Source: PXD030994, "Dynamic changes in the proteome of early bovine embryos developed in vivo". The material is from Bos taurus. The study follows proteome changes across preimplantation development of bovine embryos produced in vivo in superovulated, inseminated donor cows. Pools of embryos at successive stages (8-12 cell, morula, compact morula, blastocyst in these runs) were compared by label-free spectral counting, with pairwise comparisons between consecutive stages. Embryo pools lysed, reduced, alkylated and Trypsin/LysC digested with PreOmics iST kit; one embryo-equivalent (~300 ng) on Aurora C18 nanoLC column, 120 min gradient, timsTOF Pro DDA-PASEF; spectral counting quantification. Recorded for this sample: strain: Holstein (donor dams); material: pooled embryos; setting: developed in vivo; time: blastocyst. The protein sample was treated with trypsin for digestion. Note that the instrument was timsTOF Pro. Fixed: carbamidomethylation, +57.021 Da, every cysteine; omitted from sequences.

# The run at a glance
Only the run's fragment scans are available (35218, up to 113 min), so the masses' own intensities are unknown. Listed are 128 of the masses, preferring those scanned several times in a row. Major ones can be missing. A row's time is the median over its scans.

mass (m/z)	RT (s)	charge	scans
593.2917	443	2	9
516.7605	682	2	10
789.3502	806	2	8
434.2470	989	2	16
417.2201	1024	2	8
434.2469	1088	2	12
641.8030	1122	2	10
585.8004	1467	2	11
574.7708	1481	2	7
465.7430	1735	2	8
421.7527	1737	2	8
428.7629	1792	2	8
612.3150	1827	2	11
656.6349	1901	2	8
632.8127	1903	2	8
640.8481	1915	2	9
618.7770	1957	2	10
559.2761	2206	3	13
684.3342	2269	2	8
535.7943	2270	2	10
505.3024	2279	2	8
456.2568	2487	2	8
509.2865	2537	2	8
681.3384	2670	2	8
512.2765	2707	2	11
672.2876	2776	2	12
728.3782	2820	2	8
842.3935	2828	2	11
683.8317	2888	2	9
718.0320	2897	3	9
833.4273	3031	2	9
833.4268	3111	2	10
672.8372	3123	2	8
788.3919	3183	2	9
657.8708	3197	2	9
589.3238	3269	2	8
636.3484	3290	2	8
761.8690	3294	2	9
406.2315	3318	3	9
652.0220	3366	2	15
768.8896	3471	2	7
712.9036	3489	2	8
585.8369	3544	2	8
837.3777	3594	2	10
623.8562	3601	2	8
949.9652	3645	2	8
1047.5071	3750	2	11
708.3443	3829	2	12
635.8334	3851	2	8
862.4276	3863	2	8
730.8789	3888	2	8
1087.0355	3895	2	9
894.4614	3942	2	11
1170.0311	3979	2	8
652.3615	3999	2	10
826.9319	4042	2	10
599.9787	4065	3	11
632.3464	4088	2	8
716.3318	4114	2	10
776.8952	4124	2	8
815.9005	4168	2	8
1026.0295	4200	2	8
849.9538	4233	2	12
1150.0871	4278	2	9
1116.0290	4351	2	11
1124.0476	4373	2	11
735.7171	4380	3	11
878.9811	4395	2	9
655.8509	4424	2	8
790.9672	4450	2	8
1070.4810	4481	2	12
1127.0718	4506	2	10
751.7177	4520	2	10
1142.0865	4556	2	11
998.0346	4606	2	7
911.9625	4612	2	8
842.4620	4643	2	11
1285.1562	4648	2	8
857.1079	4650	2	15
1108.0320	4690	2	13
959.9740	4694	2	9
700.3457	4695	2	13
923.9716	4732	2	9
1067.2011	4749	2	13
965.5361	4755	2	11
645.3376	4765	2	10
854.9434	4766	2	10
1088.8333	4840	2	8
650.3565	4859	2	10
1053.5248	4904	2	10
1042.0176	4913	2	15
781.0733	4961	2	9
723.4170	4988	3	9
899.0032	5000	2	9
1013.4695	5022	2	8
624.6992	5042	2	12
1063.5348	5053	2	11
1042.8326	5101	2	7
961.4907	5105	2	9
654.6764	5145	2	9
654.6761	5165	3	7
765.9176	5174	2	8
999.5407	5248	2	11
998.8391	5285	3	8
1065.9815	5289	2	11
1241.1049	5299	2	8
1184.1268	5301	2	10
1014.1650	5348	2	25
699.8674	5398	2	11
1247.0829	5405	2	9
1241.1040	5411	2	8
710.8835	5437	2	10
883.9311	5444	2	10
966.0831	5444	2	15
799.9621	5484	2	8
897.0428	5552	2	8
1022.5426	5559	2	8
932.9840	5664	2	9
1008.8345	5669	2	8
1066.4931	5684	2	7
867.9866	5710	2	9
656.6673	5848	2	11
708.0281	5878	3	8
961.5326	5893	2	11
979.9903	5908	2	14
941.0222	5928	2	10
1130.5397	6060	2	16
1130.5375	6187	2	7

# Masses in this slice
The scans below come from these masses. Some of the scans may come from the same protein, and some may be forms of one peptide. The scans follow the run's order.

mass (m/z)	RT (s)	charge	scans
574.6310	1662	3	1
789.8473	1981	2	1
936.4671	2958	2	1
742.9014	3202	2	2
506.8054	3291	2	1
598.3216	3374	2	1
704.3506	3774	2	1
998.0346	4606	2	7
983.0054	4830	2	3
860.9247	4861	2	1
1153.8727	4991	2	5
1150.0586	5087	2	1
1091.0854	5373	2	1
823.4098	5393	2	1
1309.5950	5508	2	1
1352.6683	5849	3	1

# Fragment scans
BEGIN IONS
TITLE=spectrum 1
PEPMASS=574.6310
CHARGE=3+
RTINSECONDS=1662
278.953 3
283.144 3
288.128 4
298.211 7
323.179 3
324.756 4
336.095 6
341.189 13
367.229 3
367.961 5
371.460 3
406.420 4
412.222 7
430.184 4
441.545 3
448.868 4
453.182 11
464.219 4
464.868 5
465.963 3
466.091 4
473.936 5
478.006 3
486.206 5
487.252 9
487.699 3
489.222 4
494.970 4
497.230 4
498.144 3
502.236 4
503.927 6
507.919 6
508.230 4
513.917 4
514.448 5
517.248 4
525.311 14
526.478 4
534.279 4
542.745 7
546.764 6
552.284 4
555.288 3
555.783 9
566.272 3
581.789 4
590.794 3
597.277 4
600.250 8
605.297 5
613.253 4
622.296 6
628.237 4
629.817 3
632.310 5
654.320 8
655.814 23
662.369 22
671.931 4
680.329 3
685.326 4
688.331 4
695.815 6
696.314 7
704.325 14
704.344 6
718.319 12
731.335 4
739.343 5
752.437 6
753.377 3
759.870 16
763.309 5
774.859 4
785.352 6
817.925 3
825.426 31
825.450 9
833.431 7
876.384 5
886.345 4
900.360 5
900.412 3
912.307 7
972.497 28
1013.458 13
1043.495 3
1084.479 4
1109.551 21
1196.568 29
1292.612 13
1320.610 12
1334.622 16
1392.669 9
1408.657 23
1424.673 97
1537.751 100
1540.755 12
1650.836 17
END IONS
Interpreted peaks: {"341.189": "y3 +HGK", "412.222": "y4 +A", "525.311": "y5 +L", "662.369": "y6 +H", "825.426": "y7 +Y", "972.497": "y8 +F", "1109.551": "y9 +H", "555.288": "y9++", "1196.568": "y10 +S", "655.814": "y11++ +N", "1424.673": "y12 +N", "1537.751": "y13 +L", "1650.836": "y14 +L", "298.211": "b3 +ALL", "759.870": "b13++", "323.179": "y6-NH3++", "546.764": "y9-NH3++", "1292.612": "y11-H2O", "704.325": "y12-NH3++", "1043.495": "b9-NH3", "453.182": "internal-NNSH", "486.206": "internal-NSHF"}
Candidate peptides:
#1 ALLNNSHFYHLAHGK - 99%

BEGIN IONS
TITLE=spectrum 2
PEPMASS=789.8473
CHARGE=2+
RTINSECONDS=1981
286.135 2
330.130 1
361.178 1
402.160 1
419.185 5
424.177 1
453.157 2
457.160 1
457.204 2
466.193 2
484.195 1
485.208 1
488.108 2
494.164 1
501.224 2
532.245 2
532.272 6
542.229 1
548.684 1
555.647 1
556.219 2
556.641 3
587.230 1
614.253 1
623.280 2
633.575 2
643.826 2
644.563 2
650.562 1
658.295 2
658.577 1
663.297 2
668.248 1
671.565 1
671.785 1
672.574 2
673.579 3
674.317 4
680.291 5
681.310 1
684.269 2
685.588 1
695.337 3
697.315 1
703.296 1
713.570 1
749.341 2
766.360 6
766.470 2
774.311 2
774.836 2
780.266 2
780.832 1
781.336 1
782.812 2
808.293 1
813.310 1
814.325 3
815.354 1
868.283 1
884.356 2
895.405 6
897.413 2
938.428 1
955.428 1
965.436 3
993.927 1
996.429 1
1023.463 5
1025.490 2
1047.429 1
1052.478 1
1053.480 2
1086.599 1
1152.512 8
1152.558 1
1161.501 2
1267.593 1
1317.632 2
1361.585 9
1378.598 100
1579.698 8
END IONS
Interpreted peaks: {"419.185": "y3 +RED", "532.272": "y4 +L", "695.337": "y5 +Y", "766.360": "y6 +A", "895.405": "y7 +E", "1023.463": "y8 +Q", "1152.512": "y9 +E", "1378.598": "y11 +PE", "556.219": "b5", "684.269": "b6 +Q", "813.310": "b7 +E", "884.356": "b8 +A", "1047.429": "b9 +Y", "402.160": "y3-NH3", "749.341": "y6-NH3", "1361.585": "y11-NH3", "780.832": "prec-H2O++", "781.336": "prec-NH3++"}
Candidate peptides:
#1 AEPEEQEAYLRED - 99%

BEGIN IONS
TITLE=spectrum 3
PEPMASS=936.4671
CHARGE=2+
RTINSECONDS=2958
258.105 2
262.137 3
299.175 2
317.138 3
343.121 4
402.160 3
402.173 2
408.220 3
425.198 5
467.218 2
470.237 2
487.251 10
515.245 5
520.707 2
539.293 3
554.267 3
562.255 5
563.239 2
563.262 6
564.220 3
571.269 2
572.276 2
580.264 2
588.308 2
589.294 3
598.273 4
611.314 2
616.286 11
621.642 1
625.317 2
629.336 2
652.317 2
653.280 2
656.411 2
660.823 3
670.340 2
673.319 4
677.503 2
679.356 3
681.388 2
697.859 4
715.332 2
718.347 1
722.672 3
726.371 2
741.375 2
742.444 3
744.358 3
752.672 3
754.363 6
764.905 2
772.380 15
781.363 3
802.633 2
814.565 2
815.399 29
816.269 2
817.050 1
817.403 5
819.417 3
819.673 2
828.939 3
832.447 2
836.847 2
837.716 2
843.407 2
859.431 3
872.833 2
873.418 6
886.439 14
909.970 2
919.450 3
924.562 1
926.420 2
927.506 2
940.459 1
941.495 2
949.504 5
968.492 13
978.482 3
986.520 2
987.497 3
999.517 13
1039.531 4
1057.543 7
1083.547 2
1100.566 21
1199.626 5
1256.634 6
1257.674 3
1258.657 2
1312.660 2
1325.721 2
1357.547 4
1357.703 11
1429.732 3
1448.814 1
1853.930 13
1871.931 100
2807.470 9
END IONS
Interpreted peaks: {"262.137": "y2 +DK", "425.198": "y3 +Y", "562.255": "y4 +H", "718.347": "y6 +GV", "815.399": "y7 +P", "886.439": "y8 +A", "999.517": "y9 +L", "1100.566": "y10 +T", "1199.626": "y11 +V", "1256.634": "y12 +G", "1357.703": "y13 +T", "679.356": "y13++", "402.160": "b4", "515.245": "b5 +L", "616.286": "b6 +T", "673.319": "b7 +G", "772.380": "b8 +V", "873.418": "b9 +T", "986.520": "b10 +L", "1057.543": "b11 +A", "1083.547": "y10-NH3", "670.340": "y13-H2O++", "819.417": "y16-H2O++", "598.273": "b6-H2O", "754.363": "b8-H2O", "968.492": "b10-H2O", "1039.531": "b11-H2O", "1429.732": "b15-H2O", "317.138": "a3", "487.251": "a5", "1871.931": "prec", "554.267": "internal-PGVHY"}
Candidate peptides:
#1 SEQGLTGVTLAPGVHYDK - 99%

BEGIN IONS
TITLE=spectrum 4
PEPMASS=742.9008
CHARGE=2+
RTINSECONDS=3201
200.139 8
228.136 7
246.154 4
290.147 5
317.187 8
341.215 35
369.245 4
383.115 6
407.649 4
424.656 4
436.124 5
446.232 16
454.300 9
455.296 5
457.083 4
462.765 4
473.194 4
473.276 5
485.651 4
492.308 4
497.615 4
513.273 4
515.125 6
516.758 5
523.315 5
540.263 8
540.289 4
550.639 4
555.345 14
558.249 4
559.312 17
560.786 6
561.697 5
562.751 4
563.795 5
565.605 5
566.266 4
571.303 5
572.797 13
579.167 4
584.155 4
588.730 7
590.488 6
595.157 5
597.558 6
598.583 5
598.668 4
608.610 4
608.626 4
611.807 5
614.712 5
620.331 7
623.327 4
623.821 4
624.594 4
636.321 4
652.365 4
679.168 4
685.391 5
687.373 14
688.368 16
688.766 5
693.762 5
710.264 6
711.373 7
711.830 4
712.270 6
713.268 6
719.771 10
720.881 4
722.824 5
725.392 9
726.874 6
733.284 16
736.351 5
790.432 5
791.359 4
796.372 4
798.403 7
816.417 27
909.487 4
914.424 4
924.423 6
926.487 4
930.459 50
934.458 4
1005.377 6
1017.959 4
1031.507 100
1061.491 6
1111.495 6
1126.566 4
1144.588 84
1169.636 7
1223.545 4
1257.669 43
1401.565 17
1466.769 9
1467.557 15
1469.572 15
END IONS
Interpreted peaks: {"246.154": "y2 +AR", "446.232": "y4 +EA", "559.312": "y5 +L", "687.373": "y6 +Q", "816.417": "y7 +E", "930.459": "y8 +N", "1031.507": "y9 +T", "1144.588": "y10 +L", "572.797": "y10++", "1257.669": "y11 +L", "341.215": "b3 +NIL", "454.300": "b4 +L", "555.345": "b5 +T", "926.487": "b8 +NEQ", "798.403": "y7-H2O", "563.795": "y10-H2O++", "620.331": "y11-H2O++", "652.365": "b6-NH3", "200.139": "a2", "473.194": "internal-TNEQ"}
Candidate peptides:
#1 NILLTNEQLEAAR - 99%

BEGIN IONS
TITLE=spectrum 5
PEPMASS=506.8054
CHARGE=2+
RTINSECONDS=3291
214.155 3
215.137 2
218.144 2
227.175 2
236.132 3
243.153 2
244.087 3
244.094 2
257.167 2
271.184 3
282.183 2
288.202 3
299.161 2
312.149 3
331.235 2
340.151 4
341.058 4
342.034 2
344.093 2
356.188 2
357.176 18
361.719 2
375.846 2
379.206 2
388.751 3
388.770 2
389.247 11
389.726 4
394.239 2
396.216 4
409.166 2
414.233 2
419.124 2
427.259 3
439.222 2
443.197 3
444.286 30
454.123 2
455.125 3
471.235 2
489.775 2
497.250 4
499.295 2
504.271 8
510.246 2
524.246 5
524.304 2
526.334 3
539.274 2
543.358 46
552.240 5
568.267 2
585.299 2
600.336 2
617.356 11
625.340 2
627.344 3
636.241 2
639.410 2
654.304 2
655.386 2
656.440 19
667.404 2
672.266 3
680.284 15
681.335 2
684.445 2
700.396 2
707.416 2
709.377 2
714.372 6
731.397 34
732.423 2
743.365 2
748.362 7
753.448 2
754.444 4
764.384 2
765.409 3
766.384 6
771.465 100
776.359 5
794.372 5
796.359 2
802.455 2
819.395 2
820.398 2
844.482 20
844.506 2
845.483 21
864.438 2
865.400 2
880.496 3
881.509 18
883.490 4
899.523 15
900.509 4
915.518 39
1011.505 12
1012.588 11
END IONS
Interpreted peaks: {"288.202": "y2 +LR", "444.286": "y4 +GV", "543.358": "y5 +V", "656.440": "y6 +I", "771.465": "y7 +D", "899.523": "y8 +Q", "357.176": "b3 +IQD", "427.259": "y4-NH3", "526.334": "y5-NH3", "639.410": "y6-NH3", "753.448": "y7-H2O", "754.444": "y7-NH3", "881.509": "y8-H2O", "340.151": "b3-NH3", "214.155": "a2"}
Candidate peptides:
#1 IQDIVGVLR - 99%

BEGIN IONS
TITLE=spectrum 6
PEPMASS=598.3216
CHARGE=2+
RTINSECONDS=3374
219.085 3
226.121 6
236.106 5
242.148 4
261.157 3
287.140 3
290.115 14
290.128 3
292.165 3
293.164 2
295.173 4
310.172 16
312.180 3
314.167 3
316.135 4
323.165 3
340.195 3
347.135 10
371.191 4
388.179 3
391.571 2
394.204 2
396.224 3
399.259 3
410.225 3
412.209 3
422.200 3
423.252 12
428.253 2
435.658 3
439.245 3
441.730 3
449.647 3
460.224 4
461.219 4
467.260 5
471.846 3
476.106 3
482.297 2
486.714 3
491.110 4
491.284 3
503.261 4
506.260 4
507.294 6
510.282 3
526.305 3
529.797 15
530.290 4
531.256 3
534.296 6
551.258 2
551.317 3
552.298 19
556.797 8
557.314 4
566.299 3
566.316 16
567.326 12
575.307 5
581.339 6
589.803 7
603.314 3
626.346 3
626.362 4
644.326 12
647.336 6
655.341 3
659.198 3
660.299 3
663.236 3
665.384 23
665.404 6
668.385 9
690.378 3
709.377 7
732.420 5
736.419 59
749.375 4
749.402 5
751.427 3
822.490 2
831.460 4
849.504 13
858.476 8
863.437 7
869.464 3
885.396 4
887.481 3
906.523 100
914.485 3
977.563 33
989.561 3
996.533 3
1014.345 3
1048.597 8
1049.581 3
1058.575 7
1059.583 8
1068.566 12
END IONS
Interpreted peaks: {"310.172": "y2 +YK", "423.252": "y3 +L", "552.298": "y4 +E", "665.384": "y5 +L", "736.419": "y6 +A", "849.504": "y7 +I", "906.523": "y8 +G", "977.563": "y9 +A", "1048.597": "y10 +A", "290.115": "b3 +M[+15.9949]AA", "347.135": "b4 +G", "460.224": "b5 +I", "531.256": "b6 +A", "292.165": "y2-H2O", "534.296": "y4-H2O", "396.224": "b5-CH4SO", "467.260": "b6-CH4SO", "503.261": "a6", "589.803": "prec-NH3++", "242.148": "internal-AGI", "314.167": "internal-ALE"}
Candidate peptides:
#1 M[+15.9949]AAGIALELYK - 99%

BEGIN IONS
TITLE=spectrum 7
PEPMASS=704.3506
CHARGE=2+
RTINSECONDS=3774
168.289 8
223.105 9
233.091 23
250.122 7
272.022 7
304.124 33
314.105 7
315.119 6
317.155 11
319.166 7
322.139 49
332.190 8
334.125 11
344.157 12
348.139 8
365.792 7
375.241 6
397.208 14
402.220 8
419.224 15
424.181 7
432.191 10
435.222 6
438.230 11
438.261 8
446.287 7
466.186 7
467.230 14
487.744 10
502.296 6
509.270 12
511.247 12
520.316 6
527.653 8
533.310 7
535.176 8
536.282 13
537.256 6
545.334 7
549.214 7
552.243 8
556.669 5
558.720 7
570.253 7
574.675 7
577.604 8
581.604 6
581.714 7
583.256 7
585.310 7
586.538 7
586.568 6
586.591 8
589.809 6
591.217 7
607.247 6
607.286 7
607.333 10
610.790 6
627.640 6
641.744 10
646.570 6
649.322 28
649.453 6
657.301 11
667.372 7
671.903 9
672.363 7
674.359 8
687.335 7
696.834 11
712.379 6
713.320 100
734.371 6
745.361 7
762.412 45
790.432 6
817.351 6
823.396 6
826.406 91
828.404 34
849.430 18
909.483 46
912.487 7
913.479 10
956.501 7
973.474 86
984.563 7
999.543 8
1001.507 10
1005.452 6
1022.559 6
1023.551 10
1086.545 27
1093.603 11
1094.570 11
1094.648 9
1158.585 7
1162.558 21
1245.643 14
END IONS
Interpreted peaks: {"438.230": "y4", "509.270": "y5 +A", "713.320": "y7 +GM[+15.9949]", "826.406": "y8 +L", "973.474": "y9 +F", "1086.545": "y10 +L", "322.139": "b3 +YSA", "435.222": "b4 +L", "649.322": "y7-CH4SO", "762.412": "y8-CH4SO", "1022.559": "y10-CH4SO", "1093.603": "y11-CH4SO", "233.091": "b2-H2O", "304.124": "b3-H2O", "734.371": "b7-H2O", "223.105": "a2", "419.224": "internal-SALF"}
Candidate peptides:
#1 YSALFLGM[+15.9949]AYGAK - 99%

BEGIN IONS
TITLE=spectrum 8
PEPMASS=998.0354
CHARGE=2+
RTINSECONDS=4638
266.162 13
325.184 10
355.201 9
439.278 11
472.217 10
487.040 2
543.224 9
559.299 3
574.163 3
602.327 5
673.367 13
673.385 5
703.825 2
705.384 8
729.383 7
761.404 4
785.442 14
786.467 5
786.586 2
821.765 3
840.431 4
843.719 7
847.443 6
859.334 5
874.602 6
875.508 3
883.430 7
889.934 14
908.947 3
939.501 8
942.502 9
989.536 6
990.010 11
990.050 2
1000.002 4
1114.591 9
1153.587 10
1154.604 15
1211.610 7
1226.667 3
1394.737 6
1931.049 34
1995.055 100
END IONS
Interpreted peaks: {"355.201": "y3 +AHK", "840.431": "y8", "939.501": "y9 +V", "1153.587": "y11 +DV", "1394.737": "y14 +AIG", "325.184": "b3 +IPN", "785.442": "b7", "1226.667": "b12", "1995.055": "prec"}
Candidate peptides:
#1 IPNIYAIGDVVAGPM[+15.9949]LAHK - 90%

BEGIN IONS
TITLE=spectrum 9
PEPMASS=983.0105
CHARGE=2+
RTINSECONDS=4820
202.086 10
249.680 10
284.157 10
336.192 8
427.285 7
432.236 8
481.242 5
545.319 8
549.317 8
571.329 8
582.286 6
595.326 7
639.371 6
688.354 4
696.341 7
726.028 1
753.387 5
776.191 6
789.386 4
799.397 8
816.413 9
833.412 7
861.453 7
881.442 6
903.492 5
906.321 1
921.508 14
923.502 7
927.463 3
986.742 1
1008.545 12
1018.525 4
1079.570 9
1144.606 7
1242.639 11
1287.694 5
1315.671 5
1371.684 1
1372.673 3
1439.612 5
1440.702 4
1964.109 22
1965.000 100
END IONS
Interpreted peaks: {"432.236": "y4", "545.319": "y5 +L", "921.508": "y9", "1008.545": "y10 +S", "1079.570": "y11 +A", "1242.639": "y12 +Y", "1371.684": "y13 +E", "816.413": "y15++ +FL", "481.242": "b4", "903.492": "y9-H2O", "1965.000": "prec"}
Candidate peptides:
#1 GYIFLEYASPAHALDAVK - 90%

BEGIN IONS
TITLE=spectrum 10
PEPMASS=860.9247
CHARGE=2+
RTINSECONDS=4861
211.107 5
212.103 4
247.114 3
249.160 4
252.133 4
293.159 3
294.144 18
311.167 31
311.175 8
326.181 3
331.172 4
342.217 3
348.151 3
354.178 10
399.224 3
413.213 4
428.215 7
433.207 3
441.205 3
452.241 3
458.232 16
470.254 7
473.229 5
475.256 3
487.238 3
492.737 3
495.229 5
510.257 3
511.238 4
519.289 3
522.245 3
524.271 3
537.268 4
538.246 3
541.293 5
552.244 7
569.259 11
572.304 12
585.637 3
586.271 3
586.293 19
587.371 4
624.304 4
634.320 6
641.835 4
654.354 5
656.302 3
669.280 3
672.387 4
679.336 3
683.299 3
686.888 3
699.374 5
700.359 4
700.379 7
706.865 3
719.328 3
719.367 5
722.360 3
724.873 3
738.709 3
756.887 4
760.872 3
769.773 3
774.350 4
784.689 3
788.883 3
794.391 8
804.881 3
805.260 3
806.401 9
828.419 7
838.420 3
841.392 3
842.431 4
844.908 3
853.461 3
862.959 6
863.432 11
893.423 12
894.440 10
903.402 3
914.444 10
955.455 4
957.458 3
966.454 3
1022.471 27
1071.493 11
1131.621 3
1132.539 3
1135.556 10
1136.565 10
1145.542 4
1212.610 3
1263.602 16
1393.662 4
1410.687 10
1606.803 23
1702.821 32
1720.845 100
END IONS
Interpreted peaks: {"473.229": "y3 +YYK", "572.304": "y4 +V", "719.367": "y5 +F", "806.401": "y6 +S", "893.423": "y7 +S", "1022.471": "y8 +E", "1135.556": "y9 +L", "1263.602": "y10 +Q", "1410.687": "y11 +F", "1606.803": "y13 +PV", "212.103": "b2 +NP", "311.175": "b3 +V", "458.232": "b4 +F", "586.293": "b5 +Q", "699.374": "b6 +L", "828.419": "b7 +E", "293.159": "b3-H2O", "294.144": "b3-NH3", "441.205": "b4-NH3", "569.259": "b5-NH3", "1132.539": "b10-NH3", "1393.662": "b12-H2O", "1720.845": "prec", "1136.565": "y9 iso1"}
Candidate peptides:
#1 NPVFQLESSFVYYK - 99%

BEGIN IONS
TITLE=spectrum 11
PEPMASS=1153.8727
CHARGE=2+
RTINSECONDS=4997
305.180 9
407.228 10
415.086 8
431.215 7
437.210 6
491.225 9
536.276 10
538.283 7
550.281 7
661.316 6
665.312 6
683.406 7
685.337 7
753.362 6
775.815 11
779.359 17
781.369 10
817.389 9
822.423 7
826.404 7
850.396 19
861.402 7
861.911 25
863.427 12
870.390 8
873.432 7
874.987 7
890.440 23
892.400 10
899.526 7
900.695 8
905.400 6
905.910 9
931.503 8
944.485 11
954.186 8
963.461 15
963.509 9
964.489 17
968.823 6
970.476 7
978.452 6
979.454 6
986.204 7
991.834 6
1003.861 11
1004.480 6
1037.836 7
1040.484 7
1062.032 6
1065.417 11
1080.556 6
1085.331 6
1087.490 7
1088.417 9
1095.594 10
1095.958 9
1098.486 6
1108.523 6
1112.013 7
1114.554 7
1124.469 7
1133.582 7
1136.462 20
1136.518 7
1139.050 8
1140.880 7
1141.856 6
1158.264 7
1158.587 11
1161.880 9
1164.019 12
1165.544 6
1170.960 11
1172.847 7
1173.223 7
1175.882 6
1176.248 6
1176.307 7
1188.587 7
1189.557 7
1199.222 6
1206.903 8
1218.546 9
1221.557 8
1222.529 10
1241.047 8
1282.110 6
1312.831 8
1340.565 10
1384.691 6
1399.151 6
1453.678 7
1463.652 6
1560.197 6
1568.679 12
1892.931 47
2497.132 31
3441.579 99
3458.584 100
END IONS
Interpreted peaks: -
Candidate peptides: not identified

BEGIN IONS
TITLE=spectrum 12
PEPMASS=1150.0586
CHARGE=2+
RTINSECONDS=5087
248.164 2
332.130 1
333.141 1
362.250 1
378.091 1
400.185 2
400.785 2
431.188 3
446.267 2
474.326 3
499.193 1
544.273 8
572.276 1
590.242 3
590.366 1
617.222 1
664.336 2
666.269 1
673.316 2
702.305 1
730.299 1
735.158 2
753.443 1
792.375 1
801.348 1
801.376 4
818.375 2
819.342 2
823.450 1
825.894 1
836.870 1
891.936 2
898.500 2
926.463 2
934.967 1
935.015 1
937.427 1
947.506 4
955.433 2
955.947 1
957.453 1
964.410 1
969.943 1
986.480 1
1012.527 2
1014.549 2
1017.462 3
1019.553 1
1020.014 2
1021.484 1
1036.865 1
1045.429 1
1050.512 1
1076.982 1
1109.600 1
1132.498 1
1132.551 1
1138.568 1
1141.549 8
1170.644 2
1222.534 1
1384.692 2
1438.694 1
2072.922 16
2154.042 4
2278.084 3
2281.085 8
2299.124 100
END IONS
Interpreted peaks: {"248.164": "y2 +TK", "474.326": "y4 +IL", "898.500": "y7 +FYN", "1012.527": "y8 +N", "1384.692": "y12", "934.967": "y16++", "332.130": "b3 +AEM", "431.188": "b4 +V", "544.273": "b5 +I", "673.316": "b6 +E", "801.376": "b7 +Q", "926.463": "y16-NH3++", "1141.549": "prec-NH3++", "2299.124": "prec"}
Candidate peptides:
#1 AEMVIEQNTDGVNFYNILTK - 99%

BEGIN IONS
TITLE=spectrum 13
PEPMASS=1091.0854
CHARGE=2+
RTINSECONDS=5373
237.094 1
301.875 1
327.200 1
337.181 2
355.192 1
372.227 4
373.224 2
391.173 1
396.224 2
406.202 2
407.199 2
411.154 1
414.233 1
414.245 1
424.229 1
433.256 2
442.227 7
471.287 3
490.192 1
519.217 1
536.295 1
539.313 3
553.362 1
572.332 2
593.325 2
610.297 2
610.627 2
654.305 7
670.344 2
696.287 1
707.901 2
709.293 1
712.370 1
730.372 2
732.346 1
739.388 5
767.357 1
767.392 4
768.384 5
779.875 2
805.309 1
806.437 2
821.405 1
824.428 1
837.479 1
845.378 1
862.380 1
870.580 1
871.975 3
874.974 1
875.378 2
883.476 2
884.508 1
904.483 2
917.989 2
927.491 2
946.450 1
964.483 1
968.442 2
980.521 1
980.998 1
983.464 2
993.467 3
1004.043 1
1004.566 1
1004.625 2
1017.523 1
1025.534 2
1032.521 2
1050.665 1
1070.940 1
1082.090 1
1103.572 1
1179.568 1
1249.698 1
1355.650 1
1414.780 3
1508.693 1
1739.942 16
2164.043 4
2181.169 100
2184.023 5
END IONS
Interpreted peaks: {"372.227": "y3 +PQK", "471.287": "y4 +V", "572.332": "y5 +T", "806.437": "y7 +AY", "1414.780": "y13", "707.901": "y13++", "1739.942": "y16 +PDL", "1004.043": "y19++ +GPI", "442.227": "b5", "654.305": "b7 +PD", "767.392": "b8 +L", "993.467": "b10 +PE", "355.192": "y3-NH3", "414.233": "a5", "739.388": "a8", "1082.090": "prec-H2O++", "2181.169": "prec"}
Candidate peptides:
#1 SSGPIPDLPEGIIVAYTVPQK - 90%

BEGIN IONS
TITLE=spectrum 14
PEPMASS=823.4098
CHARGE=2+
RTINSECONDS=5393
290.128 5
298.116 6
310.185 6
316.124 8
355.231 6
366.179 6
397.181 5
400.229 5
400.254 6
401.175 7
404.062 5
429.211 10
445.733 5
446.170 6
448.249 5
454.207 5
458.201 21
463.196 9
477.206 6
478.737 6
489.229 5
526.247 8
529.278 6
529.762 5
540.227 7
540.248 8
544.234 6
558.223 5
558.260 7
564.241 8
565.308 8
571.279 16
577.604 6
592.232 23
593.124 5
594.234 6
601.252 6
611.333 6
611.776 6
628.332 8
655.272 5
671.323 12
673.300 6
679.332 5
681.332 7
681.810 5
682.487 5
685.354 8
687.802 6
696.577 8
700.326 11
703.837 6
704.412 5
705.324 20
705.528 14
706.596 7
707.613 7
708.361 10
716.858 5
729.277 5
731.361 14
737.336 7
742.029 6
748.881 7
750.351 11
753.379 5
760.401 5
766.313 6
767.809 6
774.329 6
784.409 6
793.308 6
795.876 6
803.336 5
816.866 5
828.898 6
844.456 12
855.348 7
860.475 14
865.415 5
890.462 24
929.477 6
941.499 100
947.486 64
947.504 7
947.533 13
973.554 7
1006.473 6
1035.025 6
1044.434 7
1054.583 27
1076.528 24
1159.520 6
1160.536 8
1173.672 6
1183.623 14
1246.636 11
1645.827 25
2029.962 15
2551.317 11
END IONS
Interpreted peaks: {"731.361": "y6", "844.456": "y7 +L", "941.499": "y8 +P", "1054.583": "y9 +L", "1183.623": "y10 +E", "685.354": "y11++ +W", "463.196": "b3 +FEW", "592.232": "b4 +E", "705.324": "b5 +L", "1159.520": "b9", "564.241": "a4", "429.211": "internal-WEL", "526.247": "internal-PLDEA"}
Candidate peptides:
#1 FEWELPLDEALQR - 99%
Likely interfering peptide: DVWGIEGPIDAAFTR [z=2] - b4 458.201, y5 565.308, b6 700.326, y8 890.462, y9 947.486, y10 1076.528, y12 1246.636

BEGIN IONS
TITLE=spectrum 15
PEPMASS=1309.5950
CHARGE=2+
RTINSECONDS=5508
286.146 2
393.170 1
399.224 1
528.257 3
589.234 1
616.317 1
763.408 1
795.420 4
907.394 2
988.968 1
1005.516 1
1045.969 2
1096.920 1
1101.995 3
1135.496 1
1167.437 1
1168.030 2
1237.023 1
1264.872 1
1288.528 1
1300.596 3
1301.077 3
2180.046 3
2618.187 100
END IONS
Interpreted peaks: {"907.394": "y8", "1135.496": "y10 +DI", "1045.969": "y19++", "399.224": "b4", "528.257": "b5 +E", "795.420": "b8 +GPL", "2180.046": "b20", "1101.995": "y20-NH3++", "1300.596": "prec-H2O++", "1301.077": "prec-NH3++", "2618.187": "prec"}
Candidate peptides:
#1 GVEIEGPLSAETNWDIAHM[+15.9949]ISGFE - 90%

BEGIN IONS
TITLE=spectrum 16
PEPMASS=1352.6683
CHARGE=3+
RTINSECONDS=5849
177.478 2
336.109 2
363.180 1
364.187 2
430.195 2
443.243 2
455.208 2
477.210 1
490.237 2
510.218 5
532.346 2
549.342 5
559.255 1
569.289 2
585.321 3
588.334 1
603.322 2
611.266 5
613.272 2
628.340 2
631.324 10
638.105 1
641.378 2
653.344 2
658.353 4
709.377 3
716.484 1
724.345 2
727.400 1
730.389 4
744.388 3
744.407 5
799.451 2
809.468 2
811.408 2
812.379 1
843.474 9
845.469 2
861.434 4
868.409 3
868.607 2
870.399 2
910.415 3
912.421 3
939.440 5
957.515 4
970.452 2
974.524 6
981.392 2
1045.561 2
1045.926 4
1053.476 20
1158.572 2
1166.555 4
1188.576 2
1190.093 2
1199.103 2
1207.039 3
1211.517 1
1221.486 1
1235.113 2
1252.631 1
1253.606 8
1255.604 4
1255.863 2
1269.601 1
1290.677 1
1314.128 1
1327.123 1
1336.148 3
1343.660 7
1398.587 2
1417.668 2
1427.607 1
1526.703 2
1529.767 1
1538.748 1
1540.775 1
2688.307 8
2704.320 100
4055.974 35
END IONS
Interpreted peaks: -
Candidate peptides: unknown

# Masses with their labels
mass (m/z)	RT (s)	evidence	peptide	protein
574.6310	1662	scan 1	ALLNNSHFYHLAHGK	DLD
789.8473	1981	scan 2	AEPEEQEAYLRED	DIABLO
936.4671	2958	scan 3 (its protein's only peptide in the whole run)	SEQGLTGVTLAPGVHYDK	TNFSF9 (rests on one peptide)
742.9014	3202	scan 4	NILLTNEQLEAAR	SFXN1
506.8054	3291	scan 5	IQDIVGVLR	NOP2
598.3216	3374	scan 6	M[+15.9949]AAGIALELYK	SCPEP1
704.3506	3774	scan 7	YSALFLGM[+15.9949]AYGAK	ATP5ME
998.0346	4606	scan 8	IPNIYAIGDVVAGPM[+15.9949]LAHK	DLD
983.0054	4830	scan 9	GYIFLEYASPAHALDAVK	EIF3B
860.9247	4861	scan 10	NPVFQLESSFVYYK	GAL3ST2
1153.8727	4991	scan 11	unassigned	-
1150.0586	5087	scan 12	AEMVIEQNTDGVNFYNILTK	SCPEP1
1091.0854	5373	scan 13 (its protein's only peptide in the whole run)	SSGPIPDLPEGIIVAYTVPQK	UBA5 (rests on one peptide)
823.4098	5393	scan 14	FEWELPLDEALQR	ESYT1
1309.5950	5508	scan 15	GVEIEGPLSAETNWDIAHM[+15.9949]ISGFE	PSMB4
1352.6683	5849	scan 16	unassigned	-

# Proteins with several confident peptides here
- Scans 1 and 8: 2 peptides of Dihydrolipoyl dehydrogenase, mitochondrial (DLD, F1N206). These scans cover residues 90-104 and 347-365 of its 509 residues.
- Scans 6 and 12: 2 peptides of Carboxypeptidase (SCPEP1, Q2NKZ9). These scans cover residues 168-178 and 252-271 of its 448 residues.